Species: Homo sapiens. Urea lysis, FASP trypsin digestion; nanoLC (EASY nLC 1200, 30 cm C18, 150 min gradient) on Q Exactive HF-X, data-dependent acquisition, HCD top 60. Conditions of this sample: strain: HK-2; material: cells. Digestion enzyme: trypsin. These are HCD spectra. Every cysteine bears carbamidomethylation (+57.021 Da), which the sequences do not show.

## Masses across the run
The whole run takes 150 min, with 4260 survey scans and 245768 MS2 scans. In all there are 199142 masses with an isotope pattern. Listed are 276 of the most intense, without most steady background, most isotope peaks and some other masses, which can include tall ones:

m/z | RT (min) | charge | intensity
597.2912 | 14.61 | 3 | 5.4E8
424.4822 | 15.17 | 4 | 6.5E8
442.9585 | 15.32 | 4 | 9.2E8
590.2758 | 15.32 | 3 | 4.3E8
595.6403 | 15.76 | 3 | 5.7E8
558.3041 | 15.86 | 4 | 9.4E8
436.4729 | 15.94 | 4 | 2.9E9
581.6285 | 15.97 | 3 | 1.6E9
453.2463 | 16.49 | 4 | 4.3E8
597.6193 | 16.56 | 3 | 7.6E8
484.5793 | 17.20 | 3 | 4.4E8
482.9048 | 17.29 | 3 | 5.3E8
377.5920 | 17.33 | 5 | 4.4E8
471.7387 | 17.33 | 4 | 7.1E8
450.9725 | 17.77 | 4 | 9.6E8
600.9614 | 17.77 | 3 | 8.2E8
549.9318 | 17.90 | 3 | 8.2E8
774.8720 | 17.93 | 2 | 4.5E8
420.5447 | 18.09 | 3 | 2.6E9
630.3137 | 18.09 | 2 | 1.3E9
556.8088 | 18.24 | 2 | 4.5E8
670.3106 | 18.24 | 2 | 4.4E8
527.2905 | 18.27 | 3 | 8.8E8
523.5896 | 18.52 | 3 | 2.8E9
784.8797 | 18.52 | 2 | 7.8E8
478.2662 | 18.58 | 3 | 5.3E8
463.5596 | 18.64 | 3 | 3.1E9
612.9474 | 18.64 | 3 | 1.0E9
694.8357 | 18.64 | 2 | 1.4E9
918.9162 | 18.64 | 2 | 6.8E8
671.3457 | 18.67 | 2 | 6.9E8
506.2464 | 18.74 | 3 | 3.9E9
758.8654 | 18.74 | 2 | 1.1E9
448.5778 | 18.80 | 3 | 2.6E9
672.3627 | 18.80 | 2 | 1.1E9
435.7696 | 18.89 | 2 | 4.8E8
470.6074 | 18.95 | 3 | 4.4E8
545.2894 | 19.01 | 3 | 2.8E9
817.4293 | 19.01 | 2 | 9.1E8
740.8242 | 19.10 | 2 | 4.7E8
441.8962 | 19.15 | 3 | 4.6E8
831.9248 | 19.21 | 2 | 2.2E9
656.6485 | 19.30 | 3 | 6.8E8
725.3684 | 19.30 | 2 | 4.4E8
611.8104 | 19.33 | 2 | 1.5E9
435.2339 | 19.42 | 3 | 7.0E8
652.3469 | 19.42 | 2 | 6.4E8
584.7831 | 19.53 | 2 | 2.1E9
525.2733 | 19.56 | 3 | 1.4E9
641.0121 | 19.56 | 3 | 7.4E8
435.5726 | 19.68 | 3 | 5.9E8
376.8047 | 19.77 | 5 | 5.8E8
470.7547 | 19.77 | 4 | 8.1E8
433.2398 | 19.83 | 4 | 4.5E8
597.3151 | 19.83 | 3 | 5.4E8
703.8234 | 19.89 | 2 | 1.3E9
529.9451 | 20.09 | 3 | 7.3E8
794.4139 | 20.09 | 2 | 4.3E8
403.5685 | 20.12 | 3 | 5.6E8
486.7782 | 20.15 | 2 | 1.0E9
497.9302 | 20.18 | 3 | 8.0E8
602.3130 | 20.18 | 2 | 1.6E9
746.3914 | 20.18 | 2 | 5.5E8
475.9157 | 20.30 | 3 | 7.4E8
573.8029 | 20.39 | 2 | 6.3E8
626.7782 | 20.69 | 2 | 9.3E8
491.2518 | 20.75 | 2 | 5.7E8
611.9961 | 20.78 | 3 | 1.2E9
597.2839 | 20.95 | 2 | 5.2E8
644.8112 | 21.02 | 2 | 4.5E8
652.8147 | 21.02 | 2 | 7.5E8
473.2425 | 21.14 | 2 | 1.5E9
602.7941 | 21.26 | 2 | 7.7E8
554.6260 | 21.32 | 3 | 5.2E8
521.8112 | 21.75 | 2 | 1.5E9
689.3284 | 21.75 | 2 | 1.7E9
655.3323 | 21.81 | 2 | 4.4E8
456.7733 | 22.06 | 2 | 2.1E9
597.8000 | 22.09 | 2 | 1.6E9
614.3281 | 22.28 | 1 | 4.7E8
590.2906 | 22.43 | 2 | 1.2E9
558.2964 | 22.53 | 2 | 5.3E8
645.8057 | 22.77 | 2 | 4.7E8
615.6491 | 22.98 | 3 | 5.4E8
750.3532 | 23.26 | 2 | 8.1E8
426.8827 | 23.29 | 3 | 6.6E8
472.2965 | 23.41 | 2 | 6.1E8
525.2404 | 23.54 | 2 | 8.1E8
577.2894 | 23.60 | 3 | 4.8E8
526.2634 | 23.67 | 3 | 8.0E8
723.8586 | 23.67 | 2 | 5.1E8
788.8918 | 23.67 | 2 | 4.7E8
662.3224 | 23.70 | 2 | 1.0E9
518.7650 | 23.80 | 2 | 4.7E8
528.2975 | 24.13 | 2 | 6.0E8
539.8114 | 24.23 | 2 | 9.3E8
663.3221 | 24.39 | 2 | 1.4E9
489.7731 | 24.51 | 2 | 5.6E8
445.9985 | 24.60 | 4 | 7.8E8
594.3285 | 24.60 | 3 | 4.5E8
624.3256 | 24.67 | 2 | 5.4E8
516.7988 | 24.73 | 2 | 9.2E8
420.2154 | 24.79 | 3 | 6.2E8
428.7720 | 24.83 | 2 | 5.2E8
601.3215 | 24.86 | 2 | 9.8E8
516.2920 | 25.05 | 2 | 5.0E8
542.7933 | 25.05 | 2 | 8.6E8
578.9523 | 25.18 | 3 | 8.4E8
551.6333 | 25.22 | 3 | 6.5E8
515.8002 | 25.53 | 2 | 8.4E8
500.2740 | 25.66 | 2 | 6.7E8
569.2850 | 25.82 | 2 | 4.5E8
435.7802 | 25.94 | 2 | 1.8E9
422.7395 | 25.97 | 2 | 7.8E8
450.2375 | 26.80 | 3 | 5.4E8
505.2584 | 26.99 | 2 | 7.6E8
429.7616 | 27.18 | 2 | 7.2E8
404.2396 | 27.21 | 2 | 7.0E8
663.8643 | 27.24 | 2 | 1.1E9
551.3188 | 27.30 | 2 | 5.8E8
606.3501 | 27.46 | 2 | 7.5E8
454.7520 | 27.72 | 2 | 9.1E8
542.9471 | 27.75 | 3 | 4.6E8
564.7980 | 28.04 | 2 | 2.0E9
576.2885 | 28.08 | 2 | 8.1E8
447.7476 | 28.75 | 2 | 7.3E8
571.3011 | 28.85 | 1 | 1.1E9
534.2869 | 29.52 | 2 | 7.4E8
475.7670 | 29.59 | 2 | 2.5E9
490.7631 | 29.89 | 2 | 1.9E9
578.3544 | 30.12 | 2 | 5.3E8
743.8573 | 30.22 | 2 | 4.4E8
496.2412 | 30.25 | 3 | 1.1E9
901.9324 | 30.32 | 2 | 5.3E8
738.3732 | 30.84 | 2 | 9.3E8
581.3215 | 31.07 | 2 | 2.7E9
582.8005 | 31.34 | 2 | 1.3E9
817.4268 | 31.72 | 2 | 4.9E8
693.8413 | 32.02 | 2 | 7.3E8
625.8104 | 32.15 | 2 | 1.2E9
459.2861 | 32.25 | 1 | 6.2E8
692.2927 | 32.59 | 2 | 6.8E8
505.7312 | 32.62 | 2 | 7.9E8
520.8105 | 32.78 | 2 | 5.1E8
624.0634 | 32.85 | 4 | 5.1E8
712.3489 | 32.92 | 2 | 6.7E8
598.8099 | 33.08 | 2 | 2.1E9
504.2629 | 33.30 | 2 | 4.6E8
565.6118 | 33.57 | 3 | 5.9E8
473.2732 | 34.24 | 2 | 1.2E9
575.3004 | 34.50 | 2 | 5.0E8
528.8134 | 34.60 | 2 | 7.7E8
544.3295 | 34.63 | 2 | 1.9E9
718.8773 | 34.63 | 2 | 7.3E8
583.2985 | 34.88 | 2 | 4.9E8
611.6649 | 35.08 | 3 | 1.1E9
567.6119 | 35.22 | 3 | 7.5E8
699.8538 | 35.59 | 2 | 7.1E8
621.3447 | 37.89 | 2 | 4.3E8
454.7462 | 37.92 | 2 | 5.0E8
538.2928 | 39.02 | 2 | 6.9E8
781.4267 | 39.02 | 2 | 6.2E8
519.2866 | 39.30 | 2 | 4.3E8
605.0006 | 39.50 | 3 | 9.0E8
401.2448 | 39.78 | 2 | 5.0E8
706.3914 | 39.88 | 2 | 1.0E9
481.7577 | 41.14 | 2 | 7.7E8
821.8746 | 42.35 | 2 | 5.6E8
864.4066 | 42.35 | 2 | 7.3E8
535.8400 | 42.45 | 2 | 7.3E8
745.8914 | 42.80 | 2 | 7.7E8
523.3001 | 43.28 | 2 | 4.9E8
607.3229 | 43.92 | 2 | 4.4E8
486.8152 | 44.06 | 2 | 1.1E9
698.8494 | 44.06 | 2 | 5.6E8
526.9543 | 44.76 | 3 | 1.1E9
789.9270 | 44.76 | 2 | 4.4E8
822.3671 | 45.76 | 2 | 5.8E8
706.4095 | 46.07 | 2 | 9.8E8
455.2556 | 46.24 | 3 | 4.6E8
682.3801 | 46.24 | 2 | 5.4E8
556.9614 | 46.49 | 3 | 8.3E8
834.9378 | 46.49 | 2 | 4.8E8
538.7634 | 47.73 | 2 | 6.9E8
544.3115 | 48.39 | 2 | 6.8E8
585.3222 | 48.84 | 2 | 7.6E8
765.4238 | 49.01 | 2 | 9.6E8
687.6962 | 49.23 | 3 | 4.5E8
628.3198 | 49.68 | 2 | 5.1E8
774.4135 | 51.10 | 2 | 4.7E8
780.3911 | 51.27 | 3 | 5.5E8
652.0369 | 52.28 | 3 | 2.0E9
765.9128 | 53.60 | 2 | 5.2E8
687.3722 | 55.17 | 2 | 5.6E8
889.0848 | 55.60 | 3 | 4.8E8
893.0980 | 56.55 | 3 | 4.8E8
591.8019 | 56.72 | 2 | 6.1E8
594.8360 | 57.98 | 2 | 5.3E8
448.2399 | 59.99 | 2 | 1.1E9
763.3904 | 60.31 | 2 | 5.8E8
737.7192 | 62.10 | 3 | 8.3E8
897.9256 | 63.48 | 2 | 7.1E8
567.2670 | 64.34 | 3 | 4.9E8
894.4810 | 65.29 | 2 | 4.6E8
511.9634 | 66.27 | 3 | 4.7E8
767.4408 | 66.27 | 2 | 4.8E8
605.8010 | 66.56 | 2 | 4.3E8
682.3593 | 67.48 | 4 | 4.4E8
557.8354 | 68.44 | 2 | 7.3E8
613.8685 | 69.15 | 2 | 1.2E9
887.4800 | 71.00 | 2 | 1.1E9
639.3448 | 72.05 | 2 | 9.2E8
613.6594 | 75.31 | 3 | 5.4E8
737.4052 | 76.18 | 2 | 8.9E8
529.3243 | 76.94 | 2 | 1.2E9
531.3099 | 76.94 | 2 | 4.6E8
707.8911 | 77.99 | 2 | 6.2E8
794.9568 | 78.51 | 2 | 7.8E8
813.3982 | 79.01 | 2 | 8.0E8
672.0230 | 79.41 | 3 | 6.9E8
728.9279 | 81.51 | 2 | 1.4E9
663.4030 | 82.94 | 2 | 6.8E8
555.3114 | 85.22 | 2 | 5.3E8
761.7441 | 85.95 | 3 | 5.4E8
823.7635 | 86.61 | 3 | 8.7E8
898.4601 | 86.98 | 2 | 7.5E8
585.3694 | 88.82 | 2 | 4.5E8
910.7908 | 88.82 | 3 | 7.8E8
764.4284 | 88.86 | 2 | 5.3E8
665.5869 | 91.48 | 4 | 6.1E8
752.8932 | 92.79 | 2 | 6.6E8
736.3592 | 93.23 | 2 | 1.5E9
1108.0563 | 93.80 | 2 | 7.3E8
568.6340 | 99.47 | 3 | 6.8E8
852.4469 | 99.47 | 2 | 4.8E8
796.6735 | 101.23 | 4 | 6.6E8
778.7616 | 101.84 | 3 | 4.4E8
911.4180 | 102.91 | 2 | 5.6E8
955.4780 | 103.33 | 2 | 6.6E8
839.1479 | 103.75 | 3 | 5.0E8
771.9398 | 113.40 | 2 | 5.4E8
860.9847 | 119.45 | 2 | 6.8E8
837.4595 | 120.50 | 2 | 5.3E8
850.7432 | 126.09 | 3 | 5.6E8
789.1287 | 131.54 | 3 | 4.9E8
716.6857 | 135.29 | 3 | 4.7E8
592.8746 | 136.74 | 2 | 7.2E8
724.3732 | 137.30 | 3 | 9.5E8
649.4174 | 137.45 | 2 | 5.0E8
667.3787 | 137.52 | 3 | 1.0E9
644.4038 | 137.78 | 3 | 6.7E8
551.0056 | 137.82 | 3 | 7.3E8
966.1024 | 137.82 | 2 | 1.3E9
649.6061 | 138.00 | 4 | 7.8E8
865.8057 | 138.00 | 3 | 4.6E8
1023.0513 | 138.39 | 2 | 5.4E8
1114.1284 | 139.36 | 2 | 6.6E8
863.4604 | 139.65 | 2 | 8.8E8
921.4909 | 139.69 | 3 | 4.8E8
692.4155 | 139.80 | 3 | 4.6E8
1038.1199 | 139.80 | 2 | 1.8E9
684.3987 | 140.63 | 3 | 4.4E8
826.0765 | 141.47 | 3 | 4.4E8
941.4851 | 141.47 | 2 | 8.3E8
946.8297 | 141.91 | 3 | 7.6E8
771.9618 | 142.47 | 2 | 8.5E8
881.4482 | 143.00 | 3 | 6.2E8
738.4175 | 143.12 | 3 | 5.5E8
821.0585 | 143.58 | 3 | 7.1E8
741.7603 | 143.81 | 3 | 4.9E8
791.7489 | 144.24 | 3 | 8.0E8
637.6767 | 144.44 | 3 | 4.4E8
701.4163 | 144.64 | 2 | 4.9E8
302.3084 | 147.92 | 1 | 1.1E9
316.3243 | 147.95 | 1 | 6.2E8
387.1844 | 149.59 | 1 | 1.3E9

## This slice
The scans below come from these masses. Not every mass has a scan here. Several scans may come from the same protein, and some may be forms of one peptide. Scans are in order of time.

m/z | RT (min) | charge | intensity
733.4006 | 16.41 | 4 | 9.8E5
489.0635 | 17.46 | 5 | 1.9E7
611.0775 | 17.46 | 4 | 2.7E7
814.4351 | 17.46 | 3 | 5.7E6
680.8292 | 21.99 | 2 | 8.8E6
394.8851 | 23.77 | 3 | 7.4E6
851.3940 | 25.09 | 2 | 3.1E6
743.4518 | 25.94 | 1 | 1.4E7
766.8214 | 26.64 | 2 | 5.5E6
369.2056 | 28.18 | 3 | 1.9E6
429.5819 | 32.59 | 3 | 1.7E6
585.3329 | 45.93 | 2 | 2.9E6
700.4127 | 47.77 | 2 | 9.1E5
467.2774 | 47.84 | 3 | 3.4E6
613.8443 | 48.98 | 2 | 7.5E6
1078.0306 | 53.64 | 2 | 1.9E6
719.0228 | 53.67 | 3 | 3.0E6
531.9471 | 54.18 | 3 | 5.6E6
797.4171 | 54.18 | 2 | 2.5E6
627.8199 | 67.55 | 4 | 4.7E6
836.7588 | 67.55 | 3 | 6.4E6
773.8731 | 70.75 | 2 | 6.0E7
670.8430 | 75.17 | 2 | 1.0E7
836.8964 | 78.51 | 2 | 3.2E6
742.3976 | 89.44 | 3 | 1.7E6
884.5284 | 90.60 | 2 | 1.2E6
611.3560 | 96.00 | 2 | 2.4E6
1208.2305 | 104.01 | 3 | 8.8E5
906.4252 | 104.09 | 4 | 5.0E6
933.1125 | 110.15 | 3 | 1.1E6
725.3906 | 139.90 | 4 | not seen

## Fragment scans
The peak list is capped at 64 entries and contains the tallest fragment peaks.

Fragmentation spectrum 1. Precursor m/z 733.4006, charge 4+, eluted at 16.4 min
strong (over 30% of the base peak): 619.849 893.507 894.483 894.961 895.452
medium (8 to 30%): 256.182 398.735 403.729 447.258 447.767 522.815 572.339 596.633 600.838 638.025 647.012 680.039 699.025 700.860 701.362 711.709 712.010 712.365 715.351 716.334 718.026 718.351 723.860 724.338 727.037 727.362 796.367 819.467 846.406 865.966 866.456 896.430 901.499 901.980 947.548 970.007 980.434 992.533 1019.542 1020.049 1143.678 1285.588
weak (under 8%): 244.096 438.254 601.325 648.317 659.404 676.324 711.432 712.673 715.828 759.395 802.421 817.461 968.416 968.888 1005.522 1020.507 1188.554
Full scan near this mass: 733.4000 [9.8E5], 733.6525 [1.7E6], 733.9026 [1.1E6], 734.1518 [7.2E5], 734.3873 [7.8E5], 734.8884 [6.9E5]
Peak identities:
- y6, 659.40
- y7 2+ +H, 398.74
- y8 +P, 893.51
- y8 2+, 447.26
- y11 2+ +AHV, 600.84
- y18 3+, 596.63
- y20 2+ +PV, 992.53
- b2 +VR, 256.18
- b7, 819.47
- b8 +K, 947.55
- b9 2+ +P, 522.82
- b10 +V, 1143.68
- b10 2+, 572.34
- b17 2+, 865.97
- b18 3+ +A, 601.33
- b19 2+ +H, 970.01
- b19 3+, 647.01
- b20 2+ +V, 1019.54
- b20 3+, 680.04
- b21 3+ +P, 712.37
- y8-H2O 2+, 438.25
- b7-NH3, 802.42
- int GDA, 244.10
- b20 2+ 13C, 1020.05
Putative IDs:
1. VRPHTVEKPVPSSSGGDAHVPHGSQVIR (90%)
Protein: Presequence protease, mitochondrial (PITRM1, Q5JRX3)

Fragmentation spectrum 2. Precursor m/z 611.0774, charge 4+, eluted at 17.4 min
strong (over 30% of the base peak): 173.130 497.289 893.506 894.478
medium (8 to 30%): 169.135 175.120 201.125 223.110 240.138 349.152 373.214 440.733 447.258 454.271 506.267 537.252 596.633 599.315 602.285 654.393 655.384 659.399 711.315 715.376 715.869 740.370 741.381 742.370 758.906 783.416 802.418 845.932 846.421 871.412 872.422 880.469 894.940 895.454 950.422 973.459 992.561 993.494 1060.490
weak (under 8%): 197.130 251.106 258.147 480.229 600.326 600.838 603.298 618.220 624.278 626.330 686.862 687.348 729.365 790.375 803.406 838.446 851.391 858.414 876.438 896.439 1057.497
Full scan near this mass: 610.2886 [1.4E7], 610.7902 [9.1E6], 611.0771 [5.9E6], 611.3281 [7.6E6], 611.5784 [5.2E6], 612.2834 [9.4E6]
Against scan 1, the neutral mass is about 489.29 Da lighter. Shared peaks include scan 1's y6, y8, y8 2+, y11 2+ and y18 3+. Shifted by that mass: scan 1's b10 to 654.39 (b6 here).
Peak identities:
- y1 +R, 175.12
- y6, 659.40
- y8 +PH, 893.51
- y8 2+, 447.26
- y9 +V, 992.56
- y11 2+ +AH, 600.84
- y13 2+ +GD, 686.86
- y14 2+ +G, 715.38
- y15 2+ +S, 758.91
- y15 3+, 506.27
- y16 2+ +S, 802.42
- y17 2+ +S, 845.93
- y18 3+ +P, 596.63
- b2 +TV, 201.13
- b6, 654.39
- a2, 173.13
- int VEKP, 454.27
Putative IDs:
1. TVEKPVPSSSGGDAHVPHGSQVIR (90%)
Protein: Presequence protease, mitochondrial (PITRM1, Q5JRX3)

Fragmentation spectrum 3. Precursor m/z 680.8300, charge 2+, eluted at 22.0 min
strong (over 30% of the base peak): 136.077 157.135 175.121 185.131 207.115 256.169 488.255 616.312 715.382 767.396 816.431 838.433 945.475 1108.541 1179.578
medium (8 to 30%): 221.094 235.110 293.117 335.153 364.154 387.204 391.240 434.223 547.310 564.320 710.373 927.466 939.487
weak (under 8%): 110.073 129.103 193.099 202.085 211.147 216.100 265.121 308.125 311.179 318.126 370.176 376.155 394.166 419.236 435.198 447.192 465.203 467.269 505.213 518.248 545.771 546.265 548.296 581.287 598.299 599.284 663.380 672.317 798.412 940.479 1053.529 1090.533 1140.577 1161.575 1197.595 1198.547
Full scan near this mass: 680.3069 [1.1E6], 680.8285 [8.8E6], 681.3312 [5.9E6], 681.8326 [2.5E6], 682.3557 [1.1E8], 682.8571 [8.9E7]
Peak identities:
- y1 +R, 175.12
- y2 +C, 335.15
- y3 +V, 434.22
- y4 +I, 547.31
- y5 +Y, 710.37
- y6 +G, 767.40
- y7 +A, 838.43
- y8 +T, 939.49
- y9 +N, 1053.53
- y11 +GS, 1197.60
- b2 +YG, 221.09
- b3 +S, 308.13
- y2-NH3, 318.13
- y11-H2O, 1179.58
- b5-H2O, 505.21
- a2, 193.10
- precursor-NH3 2+, 672.32
- imm(Y), 136.08
Putative IDs:
1. YGSNTAGYIVCR (99%)
Protein: Nuclear pore complex protein Nup160 (NUP160, Q12769)

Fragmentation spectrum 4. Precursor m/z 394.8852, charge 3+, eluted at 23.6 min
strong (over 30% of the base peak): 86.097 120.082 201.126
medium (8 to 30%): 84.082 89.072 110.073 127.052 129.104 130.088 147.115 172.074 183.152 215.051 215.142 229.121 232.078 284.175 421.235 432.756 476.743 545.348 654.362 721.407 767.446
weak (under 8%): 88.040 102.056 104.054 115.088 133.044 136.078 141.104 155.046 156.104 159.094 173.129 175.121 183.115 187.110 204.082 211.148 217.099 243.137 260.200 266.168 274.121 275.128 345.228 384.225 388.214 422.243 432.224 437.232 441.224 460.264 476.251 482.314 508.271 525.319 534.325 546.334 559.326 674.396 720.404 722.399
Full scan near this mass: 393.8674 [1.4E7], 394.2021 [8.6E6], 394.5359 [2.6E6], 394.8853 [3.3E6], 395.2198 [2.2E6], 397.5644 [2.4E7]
Peak identities:
- y1 +K, 147.12
- y2 +L, 260.20
- y4 +QH, 525.32
- y5 +E, 654.36
- y6 +L, 767.45
- y6 2+, 384.23
- y7 2+ +P, 432.76
- b2 +GN, 172.07
- y1-H2O, 129.10
- y1-NH3, 130.09
- b2-NH3, 155.05
- imm(K-NH3), 84.08
- imm(L/I), 86.10
- imm(E), 102.06
- imm(H), 110.07
- imm(F), 120.08
Putative IDs:
1. GNFPLEQHLK (99%)
Protein: Presequence protease, mitochondrial (PITRM1, Q5JRX3)

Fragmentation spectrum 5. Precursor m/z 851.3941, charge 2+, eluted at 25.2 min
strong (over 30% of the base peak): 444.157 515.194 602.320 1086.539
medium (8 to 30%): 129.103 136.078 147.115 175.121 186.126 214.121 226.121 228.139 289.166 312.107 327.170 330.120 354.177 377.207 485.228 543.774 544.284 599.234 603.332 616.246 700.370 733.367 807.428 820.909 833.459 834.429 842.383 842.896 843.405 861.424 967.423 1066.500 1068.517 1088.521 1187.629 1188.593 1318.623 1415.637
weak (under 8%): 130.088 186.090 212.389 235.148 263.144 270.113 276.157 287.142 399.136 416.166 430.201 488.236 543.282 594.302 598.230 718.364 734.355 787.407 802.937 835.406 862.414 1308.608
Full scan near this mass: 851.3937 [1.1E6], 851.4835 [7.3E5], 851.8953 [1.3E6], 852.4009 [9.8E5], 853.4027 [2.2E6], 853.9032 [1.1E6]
Peak identities: none made
Putative IDs: unassigned

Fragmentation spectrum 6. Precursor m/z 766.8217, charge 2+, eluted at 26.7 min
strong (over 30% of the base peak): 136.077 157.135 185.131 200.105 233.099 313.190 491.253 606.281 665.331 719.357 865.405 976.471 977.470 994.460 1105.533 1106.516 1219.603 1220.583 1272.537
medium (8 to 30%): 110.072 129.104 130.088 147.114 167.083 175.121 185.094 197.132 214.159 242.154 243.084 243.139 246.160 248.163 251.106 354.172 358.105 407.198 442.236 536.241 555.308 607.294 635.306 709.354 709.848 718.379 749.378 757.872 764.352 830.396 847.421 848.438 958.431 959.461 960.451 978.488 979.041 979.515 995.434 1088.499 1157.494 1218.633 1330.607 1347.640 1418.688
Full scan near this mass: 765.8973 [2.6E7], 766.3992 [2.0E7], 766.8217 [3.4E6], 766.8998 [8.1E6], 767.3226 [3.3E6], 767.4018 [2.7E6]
Peak identities:
- y1 +K, 147.11
- y3 +ME, 407.20
- y4 +E, 536.24
- y5 +V, 635.31
- y6 +E, 764.35
- y7 +T, 865.41
- y9 +YE, 1157.49
- y10 +D, 1272.54
- y1-H2O, 129.10
- y1-NH3, 130.09
- b2-H2O, 243.08
- b3-H2O, 358.11
- a2, 233.10
- imm(Y), 136.08
Putative IDs:
1. EMDYETEVEMEK (99%)
Protein: Nuclear pore complex protein Nup160 (NUP160, Q12769)

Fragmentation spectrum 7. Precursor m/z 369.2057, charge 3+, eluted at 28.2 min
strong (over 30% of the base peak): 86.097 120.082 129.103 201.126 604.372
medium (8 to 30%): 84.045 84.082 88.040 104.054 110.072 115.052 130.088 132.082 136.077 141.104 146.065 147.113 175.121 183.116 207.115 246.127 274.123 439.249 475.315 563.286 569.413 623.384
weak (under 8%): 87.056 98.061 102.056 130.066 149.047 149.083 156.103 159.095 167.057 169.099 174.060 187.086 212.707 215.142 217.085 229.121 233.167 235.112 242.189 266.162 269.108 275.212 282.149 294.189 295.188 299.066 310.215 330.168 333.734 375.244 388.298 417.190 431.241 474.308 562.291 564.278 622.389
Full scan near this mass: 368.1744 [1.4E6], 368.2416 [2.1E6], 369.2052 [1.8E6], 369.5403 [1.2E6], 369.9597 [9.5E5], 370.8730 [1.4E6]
Peak identities:
- y1 +K, 147.11
- y2 +K, 275.21
- y3 +L, 388.30
- y5 +SE, 604.37
- y7 2+ +SW, 439.25
- b2 +DL, 229.12
- y1-H2O, 129.10
- y1-NH3, 130.09
- a1, 88.04
- a2, 201.13
- int SEL, 330.17
- imm(E-H2O), 84.05
- imm(K-NH3), 84.08
- imm(L/I), 86.10
- imm(E), 102.06
- imm(W), 159.10
Putative IDs:
1. DLSWSELKK (70%)
Protein: Nuclear pore complex protein Nup160 (NUP160, Q12769), if the peptide is right

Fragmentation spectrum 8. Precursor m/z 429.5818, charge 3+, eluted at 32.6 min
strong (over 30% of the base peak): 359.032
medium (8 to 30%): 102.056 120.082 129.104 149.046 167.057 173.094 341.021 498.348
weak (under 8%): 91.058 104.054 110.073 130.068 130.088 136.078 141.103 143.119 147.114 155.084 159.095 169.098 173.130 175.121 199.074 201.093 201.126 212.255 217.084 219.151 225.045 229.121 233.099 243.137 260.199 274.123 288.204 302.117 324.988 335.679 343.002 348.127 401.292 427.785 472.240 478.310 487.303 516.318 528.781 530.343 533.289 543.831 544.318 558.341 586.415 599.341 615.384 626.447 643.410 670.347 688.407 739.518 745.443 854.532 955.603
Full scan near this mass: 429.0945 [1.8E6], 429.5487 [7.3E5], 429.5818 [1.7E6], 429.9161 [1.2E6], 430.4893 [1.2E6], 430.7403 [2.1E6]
Peak identities:
- y1 +R, 175.12
- y2 +L, 288.20
- y3 +I, 401.29
- y4 +P, 498.35
- y5 +K, 626.45
- y6 +I, 739.52
- y7 +D, 854.53
- y7 2+, 427.79
- y8 +T, 955.60
- y8 2+, 478.31
- y9 2+ +M, 543.83
- b2 +AE, 201.09
- y10-H2O 2+, 599.34
- a2, 173.09
- imm(E), 102.06
- imm(M), 104.05
Putative IDs:
1. AEMTDIKPILR (99%)
Protein: Presequence protease, mitochondrial (PITRM1, Q5JRX3)

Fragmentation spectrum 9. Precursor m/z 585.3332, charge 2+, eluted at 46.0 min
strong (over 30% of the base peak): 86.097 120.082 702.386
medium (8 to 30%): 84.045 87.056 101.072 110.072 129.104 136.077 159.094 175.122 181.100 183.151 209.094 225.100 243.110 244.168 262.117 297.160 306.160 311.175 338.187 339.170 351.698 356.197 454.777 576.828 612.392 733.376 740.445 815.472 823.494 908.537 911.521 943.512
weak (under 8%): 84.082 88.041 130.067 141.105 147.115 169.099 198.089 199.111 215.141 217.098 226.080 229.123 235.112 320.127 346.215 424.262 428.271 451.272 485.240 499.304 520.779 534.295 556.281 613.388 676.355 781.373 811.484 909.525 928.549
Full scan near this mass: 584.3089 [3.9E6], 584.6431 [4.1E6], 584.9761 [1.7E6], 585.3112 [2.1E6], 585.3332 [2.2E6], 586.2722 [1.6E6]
Peak identities:
- y1 +R, 175.12
- y5, 612.39
- y6 +Q, 740.45
- y7 +A, 811.48
- y8 +P, 908.54
- y8 2+, 454.78
- b2 +FN, 262.12
- int PAQ, 297.16
- imm(Q-NH3), 84.05
- imm(L/I), 86.10
- imm(N), 87.06
- imm(Q), 101.07
- imm(F), 120.08
Putative IDs:
1. FNPAQPLNIR (75%)
Protein: Nuclear pore complex protein Nup160 (NUP160, Q12769), if the peptide is right

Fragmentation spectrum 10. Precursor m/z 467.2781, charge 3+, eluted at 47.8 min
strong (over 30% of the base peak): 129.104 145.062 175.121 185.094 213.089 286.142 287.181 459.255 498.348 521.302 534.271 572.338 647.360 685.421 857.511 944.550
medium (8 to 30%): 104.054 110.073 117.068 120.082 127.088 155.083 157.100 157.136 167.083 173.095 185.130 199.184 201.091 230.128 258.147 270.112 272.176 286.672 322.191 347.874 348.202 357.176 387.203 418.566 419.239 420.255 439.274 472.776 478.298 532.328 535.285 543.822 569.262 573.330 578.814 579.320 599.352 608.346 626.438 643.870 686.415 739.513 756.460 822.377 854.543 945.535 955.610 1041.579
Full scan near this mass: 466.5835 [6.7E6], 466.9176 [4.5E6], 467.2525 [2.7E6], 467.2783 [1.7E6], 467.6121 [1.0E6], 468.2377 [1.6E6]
Against scan 8, this peptide measures about 113.09 Da heavier. Shared peaks include that scan's y1, y4, y5, y6, y7, y8, y8 2+ and y9 2+.
Peak identities:
- y1 +R, 175.12
- y4 +PIL, 498.35
- y5 +K, 626.44
- y6 +I, 739.51
- y7 +D, 854.54
- y8 +T, 955.61
- y8 2+, 478.30
- y9 2+ +M, 543.82
- y10 2+ +E, 608.35
- y11 2+ +A, 643.87
- b2 +IA, 185.13
- y10-H2O 2+, 599.35
- a2, 157.14
- imm(M), 104.05
Putative IDs:
1. IAEMTDIKPILR (99%)
Protein: Presequence protease, mitochondrial (PITRM1, Q5JRX3)

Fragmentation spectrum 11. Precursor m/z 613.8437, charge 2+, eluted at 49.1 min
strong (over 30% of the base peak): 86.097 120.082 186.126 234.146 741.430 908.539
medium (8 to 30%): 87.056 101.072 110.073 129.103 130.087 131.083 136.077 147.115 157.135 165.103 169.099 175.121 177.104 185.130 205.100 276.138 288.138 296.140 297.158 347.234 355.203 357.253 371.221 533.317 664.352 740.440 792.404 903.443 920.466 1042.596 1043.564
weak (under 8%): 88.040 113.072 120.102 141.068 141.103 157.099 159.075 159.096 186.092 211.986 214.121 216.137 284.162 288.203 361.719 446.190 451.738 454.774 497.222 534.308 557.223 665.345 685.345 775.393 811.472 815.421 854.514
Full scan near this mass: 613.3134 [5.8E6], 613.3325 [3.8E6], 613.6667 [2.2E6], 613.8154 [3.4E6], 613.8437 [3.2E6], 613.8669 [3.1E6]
Peak identities:
- y1 +R, 175.12
- y2 +I, 288.20
- y6, 740.44
- y7 +A, 811.47
- y8 +P, 908.54
- y8 2+, 454.77
- b2 +GF, 205.10
- a2, 177.10
- int PAQ, 297.16
- imm(L/I), 86.10
- imm(N), 87.06
- imm(Q), 101.07
- imm(F), 120.08
Putative IDs:
1. GFNPAQPLNIR (99%)
Protein: Nuclear pore complex protein Nup160 (NUP160, Q12769)

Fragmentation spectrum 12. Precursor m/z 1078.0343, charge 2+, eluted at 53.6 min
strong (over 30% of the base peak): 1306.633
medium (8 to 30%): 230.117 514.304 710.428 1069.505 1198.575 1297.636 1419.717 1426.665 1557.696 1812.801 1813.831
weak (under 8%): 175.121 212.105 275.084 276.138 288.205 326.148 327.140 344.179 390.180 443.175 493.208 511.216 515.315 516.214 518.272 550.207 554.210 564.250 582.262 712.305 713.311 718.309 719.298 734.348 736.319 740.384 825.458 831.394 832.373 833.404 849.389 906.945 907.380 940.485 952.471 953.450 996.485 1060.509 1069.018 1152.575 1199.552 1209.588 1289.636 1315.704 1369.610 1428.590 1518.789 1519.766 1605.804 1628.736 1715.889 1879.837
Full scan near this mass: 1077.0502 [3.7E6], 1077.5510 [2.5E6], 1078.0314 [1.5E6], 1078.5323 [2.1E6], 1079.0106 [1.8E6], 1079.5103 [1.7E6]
Peak identities:
- y1 +R, 175.12
- y4 +TQN, 518.27
- y6 +SE, 734.35
- y7 +V, 833.40
- y8 +Y, 996.49
- y10 +GV, 1152.58
- y11 +G, 1209.59
- y12 +P, 1306.63
- y13 +L, 1419.72
- y14 +V, 1518.79
- y15 +S, 1605.80
- b2 +FQ, 276.14
- b3 +N, 390.18
- b4 +C, 550.21
- b6 +SV, 736.32
- b7 +L, 849.39
- b10 +PGG, 1060.51
- y12-NH3, 1289.64
- b6-H2O, 718.31
- b6-NH3, 719.30
- b7-H2O, 831.39
- b7-NH3, 832.37
- precursor-H2O 2+, 1069.02
- precursor-NH3 2+, 1069.51
- int PGG, 212.11
- int TQ, 230.12
- int NC, 275.08
Putative IDs:
1. FQNCSVLPGGVYVSETQNR (99%)
Protein: Nuclear pore complex protein Nup160 (NUP160, Q12769)

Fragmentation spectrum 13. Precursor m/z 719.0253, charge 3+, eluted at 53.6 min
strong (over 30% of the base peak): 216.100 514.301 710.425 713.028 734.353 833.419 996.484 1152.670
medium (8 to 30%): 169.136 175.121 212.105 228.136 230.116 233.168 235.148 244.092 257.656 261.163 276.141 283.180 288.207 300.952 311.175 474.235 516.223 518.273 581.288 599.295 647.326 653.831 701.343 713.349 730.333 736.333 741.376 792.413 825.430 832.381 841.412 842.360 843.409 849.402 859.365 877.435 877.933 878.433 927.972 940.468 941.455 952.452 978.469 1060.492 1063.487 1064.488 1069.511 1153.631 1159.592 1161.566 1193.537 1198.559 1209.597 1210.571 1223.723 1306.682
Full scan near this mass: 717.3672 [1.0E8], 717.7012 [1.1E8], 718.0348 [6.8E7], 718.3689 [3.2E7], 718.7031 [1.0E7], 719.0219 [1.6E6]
Same neutral mass as scan 12, at another charge and at about the same time. Shared peaks include scan 12's b7, b10, y1, y4, y6, y7, y8 and y11.
Peak identities:
- y1 +R, 175.12
- y4 +TQN, 518.27
- y6 +SE, 734.35
- y7 +V, 833.42
- y8 +Y, 996.48
- y11 +GGV, 1209.60
- y12 2+ +P, 653.83
- y17 2+, 940.47
- b2 +FQ, 276.14
- b7, 849.40
- b10 +PGG, 1060.49
- y8-H2O, 978.47
- b7-NH3, 832.38
- precursor-NH3 3+, 713.35
- int PGG, 212.11
- int PGGV, 311.18
Putative IDs:
1. FQNCSVLPGGVYVSETQNR (99%)
Protein: Nuclear pore complex protein Nup160 (NUP160, Q12769)

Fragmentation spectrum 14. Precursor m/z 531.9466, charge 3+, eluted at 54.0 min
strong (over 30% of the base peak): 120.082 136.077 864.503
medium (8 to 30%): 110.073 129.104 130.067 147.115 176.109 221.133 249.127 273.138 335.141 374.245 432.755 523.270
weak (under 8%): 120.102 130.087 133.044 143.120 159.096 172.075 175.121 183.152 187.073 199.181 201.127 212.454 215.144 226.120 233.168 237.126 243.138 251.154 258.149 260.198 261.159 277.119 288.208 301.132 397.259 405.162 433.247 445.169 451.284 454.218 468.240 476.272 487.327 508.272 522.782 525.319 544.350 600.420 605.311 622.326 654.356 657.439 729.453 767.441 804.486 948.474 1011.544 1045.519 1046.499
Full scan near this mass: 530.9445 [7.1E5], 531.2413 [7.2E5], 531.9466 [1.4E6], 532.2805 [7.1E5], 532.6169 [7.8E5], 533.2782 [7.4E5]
Against scan 4, this peptide measures about 411.18 Da heavier. The peaks in common include scan 4's y1, y2, y4, y5, y6 and y7 2+.
Peak identities:
- y1 +K, 147.12
- y2 +L, 260.20
- y3 +H, 397.26
- y4 +Q, 525.32
- y5 +E, 654.36
- y6 +L, 767.44
- y7 +P, 864.50
- y7 2+, 432.76
- y8 +F, 1011.54
- b2 +FT, 249.13
- y1-H2O, 129.10
- y1-NH3, 130.09
- a2, 221.13
- int GN, 172.08
- int LE, 243.14
- int HL, 251.15
- int PLEQH, 605.31
- imm(H), 110.07
- imm(F), 120.08
- imm(Y), 136.08
Putative IDs:
1. FTYGNFPLEQHLK (99%)
Protein: Presequence protease, mitochondrial (PITRM1, Q5JRX3)

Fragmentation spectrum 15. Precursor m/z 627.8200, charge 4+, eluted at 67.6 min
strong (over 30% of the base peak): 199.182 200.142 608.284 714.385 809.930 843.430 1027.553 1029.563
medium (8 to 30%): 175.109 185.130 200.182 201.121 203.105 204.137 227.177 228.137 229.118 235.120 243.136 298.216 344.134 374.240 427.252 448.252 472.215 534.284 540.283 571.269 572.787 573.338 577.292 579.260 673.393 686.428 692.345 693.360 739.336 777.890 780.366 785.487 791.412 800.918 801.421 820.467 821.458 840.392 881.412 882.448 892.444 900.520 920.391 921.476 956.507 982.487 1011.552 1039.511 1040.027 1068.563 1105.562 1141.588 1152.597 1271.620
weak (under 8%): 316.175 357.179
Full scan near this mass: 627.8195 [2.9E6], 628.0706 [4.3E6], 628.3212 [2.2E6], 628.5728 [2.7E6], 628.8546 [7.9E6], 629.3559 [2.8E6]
Peak identities:
- y5, 579.26
- y6 +L, 692.35
- y7 +V, 791.41
- y8 +T, 892.44
- y11 +LEH, 1271.62
- y14 2+ +PHI, 809.93
- y14 3+, 540.28
- y19 2+, 1039.51
- y19 3+, 693.36
- y21 4+ +PM, 577.29
- b2 +TT, 203.11
- y10-NH3 2+, 571.27
- y14-H2O 2+, 800.92
- y14-NH3 2+, 801.42
- b18-H2O 2+, 956.51
- a2, 175.11
Putative IDs:
1. TTPMDSTGVPHILEHTVLCGSQK (90%)
Protein: Presequence protease, mitochondrial (PITRM1, Q5JRX3)

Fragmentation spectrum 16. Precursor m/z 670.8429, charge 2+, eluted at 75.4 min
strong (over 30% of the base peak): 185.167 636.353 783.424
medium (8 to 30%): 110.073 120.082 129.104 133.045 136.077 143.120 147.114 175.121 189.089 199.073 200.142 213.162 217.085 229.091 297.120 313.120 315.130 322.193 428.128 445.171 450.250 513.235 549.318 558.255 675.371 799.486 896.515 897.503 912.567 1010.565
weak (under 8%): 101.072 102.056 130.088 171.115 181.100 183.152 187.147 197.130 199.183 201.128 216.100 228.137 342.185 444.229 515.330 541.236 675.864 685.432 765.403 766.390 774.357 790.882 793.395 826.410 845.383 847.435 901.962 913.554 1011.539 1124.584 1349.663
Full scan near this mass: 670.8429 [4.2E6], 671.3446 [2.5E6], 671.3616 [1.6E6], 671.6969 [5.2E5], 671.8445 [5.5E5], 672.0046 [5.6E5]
Peak identities:
- y1 +R, 175.12
- y2 +F, 322.19
- y3 +Q, 450.25
- y4 +V, 549.32
- y5 +S, 636.35
- y6 +F, 783.42
- y7 +L, 896.52
- y8 +N, 1010.57
- y9 +N, 1124.58
- b2 +DT, 217.09
- b4 +NN, 445.17
- b5 +L, 558.26
- y6-H2O, 765.40
- y6-NH3, 766.39
- b2-H2O, 199.07
- b3-H2O, 313.12
- b5-NH3, 541.24
- b7-H2O, 774.36
- a2, 189.09
- int NL-CO, 200.14
- int TN, 216.10
- int NL, 228.14
- imm(Q), 101.07
- imm(F), 120.08
Putative IDs:
1. DTNNLFSVQFR (99%)
Protein: Presequence protease, mitochondrial (PITRM1, Q5JRX3)

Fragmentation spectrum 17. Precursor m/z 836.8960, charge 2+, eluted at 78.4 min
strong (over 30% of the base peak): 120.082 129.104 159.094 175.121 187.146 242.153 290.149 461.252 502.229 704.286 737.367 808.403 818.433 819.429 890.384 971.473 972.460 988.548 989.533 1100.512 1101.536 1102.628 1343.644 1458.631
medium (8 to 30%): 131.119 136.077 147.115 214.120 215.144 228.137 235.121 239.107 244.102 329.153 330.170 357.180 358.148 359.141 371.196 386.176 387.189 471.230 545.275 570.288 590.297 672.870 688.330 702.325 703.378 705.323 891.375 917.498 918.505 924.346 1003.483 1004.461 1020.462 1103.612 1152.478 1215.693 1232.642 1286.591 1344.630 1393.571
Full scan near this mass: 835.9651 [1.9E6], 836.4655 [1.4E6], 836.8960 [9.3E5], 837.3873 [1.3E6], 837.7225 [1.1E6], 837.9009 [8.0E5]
Peak identities:
- y1 +R, 175.12
- y5, 461.25
- y6 +E, 590.30
- y7 +F, 737.37
- y8 +A, 808.40
- y9 +Y, 971.47
- y10 +E, 1100.51
- y11 +W, 1286.59
- y13 +DG, 1458.63
- b2 +TL, 215.14
- b3 +D, 330.17
- b4 +G, 387.19
- b6 +WE, 702.33
- a2, 187.15
- int DGW, 359.14
- imm(F), 120.08
- imm(Y), 136.08
- imm(W), 159.09
Putative IDs:
1. TLDGWEYAFEGTAGR (99%)
Protein: Transmembrane 4 L6 family member 18 (TM4SF18, Q96CE8)

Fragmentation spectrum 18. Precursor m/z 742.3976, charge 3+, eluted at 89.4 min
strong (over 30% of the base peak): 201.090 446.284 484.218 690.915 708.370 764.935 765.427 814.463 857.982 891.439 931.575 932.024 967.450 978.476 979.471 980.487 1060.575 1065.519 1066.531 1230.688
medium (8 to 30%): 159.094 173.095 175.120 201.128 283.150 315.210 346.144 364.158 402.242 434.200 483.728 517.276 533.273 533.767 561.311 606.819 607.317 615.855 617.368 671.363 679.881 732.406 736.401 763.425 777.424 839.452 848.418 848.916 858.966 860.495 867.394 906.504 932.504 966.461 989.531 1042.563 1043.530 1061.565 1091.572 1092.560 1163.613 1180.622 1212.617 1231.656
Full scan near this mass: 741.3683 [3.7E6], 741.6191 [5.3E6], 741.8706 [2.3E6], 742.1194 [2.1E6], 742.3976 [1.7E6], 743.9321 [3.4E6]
Peak identities:
- y1 +R, 175.12
- y5, 617.37
- y6 +D, 732.41
- y7 +K, 860.50
- y8 +E, 989.53
- y9 +A, 1060.58
- y11 +GI, 1230.69
- y11 2+, 615.86
- y12 2+ +Q, 679.88
- y14 2+ +GL, 764.94
- y15 2+ +V, 814.46
- y16 2+ +S, 857.98
- b2 +EA, 201.09
- b3 +Y, 364.16
- y9-H2O, 1042.56
- y9-NH3, 1043.53
- y12-NH3 2+, 671.36
- b3-H2O, 346.14
- b9-NH3, 978.48
- a2, 173.10
- precursor-H2O 3+, 736.40
- b9-NH3 13C, 979.47
Putative IDs:
1. EAYFSVGLQGIAEKDIETVR (99%)
Protein: Presequence protease, mitochondrial (PITRM1, Q5JRX3)

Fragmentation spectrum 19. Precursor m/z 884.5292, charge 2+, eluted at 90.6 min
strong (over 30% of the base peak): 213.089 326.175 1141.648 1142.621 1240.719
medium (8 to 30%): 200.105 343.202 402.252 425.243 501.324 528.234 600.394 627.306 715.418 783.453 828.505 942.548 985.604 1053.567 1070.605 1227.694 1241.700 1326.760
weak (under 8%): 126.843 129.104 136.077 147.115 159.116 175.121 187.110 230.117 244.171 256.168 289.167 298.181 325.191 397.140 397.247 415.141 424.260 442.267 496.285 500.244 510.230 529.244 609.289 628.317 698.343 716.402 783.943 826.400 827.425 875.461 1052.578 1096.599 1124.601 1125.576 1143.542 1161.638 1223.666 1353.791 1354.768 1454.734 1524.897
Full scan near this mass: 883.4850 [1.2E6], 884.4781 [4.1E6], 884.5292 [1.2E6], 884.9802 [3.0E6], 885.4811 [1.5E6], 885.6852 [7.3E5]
Peak identities:
- y1 +K, 147.12
- y9, 985.60
- y11 +NQ, 1227.69
- b2 +SV, 187.11
- b4 +VG, 343.20
- b5 +V, 442.27
- b8 +VNQ, 783.45
- y1-H2O, 129.10
- b4-H2O, 325.19
- b5-H2O, 424.26
- a2, 159.12
Putative IDs:
1. SVVGVVNQPIDVTVTLK (90%)
Protein: Piezo-type mechanosensitive ion channel component 1 (PIEZO1, Q92508)

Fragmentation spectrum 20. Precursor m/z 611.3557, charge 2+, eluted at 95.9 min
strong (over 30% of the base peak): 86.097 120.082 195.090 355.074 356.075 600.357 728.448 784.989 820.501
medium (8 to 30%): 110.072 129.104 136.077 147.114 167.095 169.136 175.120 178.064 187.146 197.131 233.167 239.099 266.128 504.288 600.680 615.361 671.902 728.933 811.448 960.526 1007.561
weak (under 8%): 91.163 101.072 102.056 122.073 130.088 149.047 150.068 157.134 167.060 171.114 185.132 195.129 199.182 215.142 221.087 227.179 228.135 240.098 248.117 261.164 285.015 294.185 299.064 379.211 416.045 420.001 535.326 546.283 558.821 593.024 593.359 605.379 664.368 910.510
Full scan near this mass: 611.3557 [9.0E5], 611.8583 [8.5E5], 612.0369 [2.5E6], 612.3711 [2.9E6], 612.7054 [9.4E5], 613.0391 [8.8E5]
Peak identities:
- y1 +K, 147.11
- y2 +F, 294.19
- y5 +GLA, 535.33
- y6 +E, 664.37
- y7 +F, 811.45
- y8 +V, 910.51
- y9 +P, 1007.56
- y9 2+, 504.29
- b2 +LT, 215.14
- y1-H2O, 129.10
- y1-NH3, 130.09
- y10-NH3 2+, 546.28
- b2-H2O, 197.13
- a2, 187.15
- imm(L/I), 86.10
- imm(E), 102.06
- imm(F), 120.08
Putative IDs:
1. LTPVFEGLAFK (95%)
Protein: Nuclear pore complex protein Nup160 (NUP160, Q12769)

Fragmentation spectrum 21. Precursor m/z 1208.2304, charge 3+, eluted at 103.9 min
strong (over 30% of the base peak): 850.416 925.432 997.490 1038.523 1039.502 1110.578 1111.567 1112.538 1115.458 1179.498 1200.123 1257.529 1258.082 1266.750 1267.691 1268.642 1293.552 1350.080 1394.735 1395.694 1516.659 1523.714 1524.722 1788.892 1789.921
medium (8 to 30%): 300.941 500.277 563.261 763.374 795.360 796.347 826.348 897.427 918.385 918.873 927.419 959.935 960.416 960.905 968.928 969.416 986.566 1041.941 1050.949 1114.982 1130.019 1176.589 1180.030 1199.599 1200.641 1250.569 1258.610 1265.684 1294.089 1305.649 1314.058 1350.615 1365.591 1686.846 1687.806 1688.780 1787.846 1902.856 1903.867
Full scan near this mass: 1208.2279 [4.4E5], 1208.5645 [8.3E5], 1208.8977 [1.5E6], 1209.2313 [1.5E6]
Peak identities:
- y4, 563.26
- y6 +SL, 763.37
- y7 +S, 850.42
- y8 +F, 997.49
- y9 +L, 1110.58
- y12 +QGV, 1394.74
- y14 +YE, 1686.85
- y15 +T, 1787.85
- y16 +D, 1902.86
- b9, 826.35
- b10 +V, 925.43
- b11 +L, 1038.52
- b13 +PD, 1250.57
- b14 +D, 1365.59
- b16 2+ +SH, 795.36
- b18 2+ +MD, 918.39
- b19 2+ +T, 968.93
- b21 2+ +YE, 1114.98
- a10, 897.43
- y16 13C, 1903.87
Putative IDs:
1. TGGMSASPHVLPDDSHMDTYEQGVLFSSLCLDR (90%)
Protein: Presequence protease, mitochondrial (PITRM1, Q5JRX3)

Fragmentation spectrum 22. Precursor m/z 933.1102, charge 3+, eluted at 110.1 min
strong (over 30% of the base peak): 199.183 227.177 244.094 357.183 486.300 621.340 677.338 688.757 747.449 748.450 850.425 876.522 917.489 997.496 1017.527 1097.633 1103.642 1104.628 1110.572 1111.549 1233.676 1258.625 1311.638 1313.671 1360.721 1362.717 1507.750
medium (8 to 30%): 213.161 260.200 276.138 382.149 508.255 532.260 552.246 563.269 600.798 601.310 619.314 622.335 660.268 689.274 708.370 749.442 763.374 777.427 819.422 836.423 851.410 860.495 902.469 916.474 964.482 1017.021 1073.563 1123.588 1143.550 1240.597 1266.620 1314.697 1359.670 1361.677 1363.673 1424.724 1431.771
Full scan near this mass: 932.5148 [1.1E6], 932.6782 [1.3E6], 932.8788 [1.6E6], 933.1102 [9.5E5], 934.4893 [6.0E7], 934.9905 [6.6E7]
Against scan 21, the neutral mass is about 825.36 Da lighter. Recurring here: that scan's y4, y6, y7, y8 and y9. Shifted by that mass: scan 21's b11 to 213.16 (b2 here).
Peak identities:
- y4, 563.27
- y6 +SL, 763.37
- y7 +S, 850.43
- y8 +F, 997.50
- y9 +L, 1110.57
- b2 +VL, 213.16
Putative IDs:
1. VLPDDSHMDTYEQGVLFSSLCLDR (90%)
Protein: Presequence protease, mitochondrial (PITRM1, Q5JRX3)

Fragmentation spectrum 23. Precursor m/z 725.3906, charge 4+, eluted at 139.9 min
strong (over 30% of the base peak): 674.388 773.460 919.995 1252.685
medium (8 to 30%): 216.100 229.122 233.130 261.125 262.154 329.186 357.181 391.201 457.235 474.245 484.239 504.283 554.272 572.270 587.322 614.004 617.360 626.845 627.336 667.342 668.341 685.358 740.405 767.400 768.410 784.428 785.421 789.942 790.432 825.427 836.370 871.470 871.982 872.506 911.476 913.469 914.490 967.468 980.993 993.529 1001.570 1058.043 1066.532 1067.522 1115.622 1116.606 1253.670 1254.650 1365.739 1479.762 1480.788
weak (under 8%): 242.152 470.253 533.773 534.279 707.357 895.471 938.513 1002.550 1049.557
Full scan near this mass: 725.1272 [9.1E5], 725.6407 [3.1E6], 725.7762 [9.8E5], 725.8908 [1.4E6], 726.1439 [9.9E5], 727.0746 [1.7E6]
Peak identities:
- y2 +SR, 262.15
- y3 +E, 391.20
- y4 +I, 504.28
- y5 +I, 617.36
- y6 +G, 674.39
- y7 +V, 773.46
- y9 +EV, 1001.57
- y10 +N, 1115.62
- y11 +H, 1252.69
- y11 2+, 626.85
- y12 +L, 1365.74
- y13 2+ +N, 740.41
- y14 2+ +V, 789.94
- y15 2+ +Y, 871.47
- y16 2+ +P, 920.00
- y17 2+ +F, 993.53
- y18 2+ +E, 1058.04
- b2 +SQ, 216.10
- b3 +L, 329.19
- b4 +Q, 457.24
- b5 +D, 572.27
- b6 +L, 685.36
- b7 +V, 784.43
- b8 +E, 913.47
- b22 2+, 1254.65
- y16-NH3 2+, 911.48
- y18-NH3 2+, 1049.56
- b5-H2O, 554.27
- b6-H2O, 667.34
- b6-NH3, 668.34
- b7-NH3, 767.40
- b8-H2O, 895.47
- int DL, 229.12
- int PY-CO, 233.13
- int QL, 242.15
- int PY, 261.13
- int LQD, 357.18
- int PYVNL, 587.32
Putative IDs:
1. SQLQDLVEFPYVNLHNEVVGIIESR (99%)
Protein: Nuclear pore complex protein Nup160 (NUP160, Q12769)

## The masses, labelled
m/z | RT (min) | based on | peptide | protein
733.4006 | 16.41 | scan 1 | VRPHTVEKPVPSSSGGDAHVPHGSQVIR | PITRM1
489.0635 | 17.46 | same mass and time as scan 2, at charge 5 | TVEKPVPSSSGGDAHVPHGSQVIR | PITRM1
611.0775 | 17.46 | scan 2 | TVEKPVPSSSGGDAHVPHGSQVIR | PITRM1
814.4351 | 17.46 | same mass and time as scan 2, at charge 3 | TVEKPVPSSSGGDAHVPHGSQVIR | PITRM1
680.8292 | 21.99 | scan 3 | YGSNTAGYIVCR | NUP160
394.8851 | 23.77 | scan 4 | GNFPLEQHLK | PITRM1
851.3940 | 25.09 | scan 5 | not assigned | -
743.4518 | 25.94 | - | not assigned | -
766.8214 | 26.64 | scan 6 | EMDYETEVEMEK | NUP160
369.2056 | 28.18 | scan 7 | DLSWSELKK (uncertain) | NUP160, if the peptide is right
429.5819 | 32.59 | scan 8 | AEMTDIKPILR | PITRM1
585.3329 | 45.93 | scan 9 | FNPAQPLNIR (uncertain) | NUP160, if the peptide is right
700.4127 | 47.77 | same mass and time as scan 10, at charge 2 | IAEMTDIKPILR | PITRM1
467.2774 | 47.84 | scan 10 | IAEMTDIKPILR | PITRM1
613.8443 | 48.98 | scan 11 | GFNPAQPLNIR | NUP160
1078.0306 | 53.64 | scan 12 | FQNCSVLPGGVYVSETQNR | NUP160
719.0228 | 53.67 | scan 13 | FQNCSVLPGGVYVSETQNR | NUP160
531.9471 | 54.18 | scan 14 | FTYGNFPLEQHLK | PITRM1
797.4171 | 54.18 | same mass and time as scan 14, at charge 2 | FTYGNFPLEQHLK | PITRM1
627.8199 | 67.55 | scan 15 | TTPMDSTGVPHILEHTVLCGSQK | PITRM1
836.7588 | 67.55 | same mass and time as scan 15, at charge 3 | TTPMDSTGVPHILEHTVLCGSQK | PITRM1
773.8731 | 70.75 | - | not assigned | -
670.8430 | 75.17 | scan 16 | DTNNLFSVQFR | PITRM1
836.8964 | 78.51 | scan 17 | TLDGWEYAFEGTAGR | TM4SF18
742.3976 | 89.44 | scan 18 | EAYFSVGLQGIAEKDIETVR | PITRM1
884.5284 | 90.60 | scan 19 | SVVGVVNQPIDVTVTLK | PIEZO1
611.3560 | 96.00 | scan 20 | LTPVFEGLAFK | NUP160
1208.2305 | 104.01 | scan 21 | TGGMSASPHVLPDDSHMDTYEQGVLFSSLCLDR | PITRM1
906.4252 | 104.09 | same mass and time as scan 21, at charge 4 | TGGMSASPHVLPDDSHMDTYEQGVLFSSLCLDR | PITRM1
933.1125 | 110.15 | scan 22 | VLPDDSHMDTYEQGVLFSSLCLDR | PITRM1
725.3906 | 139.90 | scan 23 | SQLQDLVEFPYVNLHNEVVGIIESR | NUP160

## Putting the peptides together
- Scans 1, 2, 4, 8, 10, 14, 15, 16, 18, 21 and 22: 11 peptides of Presequence protease, mitochondrial (PITRM1, Q5JRX3). These scans cover residues 83-116, 266-278, 386-405, 643-675, 752-763 and 813-840 of its 1037 residues.
- Scans 3, 6, 11, 12, 13, 20 and 23: 6 peptides of Nuclear pore complex protein Nup160 (NUP160, Q12769). These scans cover residues 132-150, 678-700, 707-718, 1045-1069 and 1239-1249 of its 1436 residues. Scans 7 and 9 may belong here too.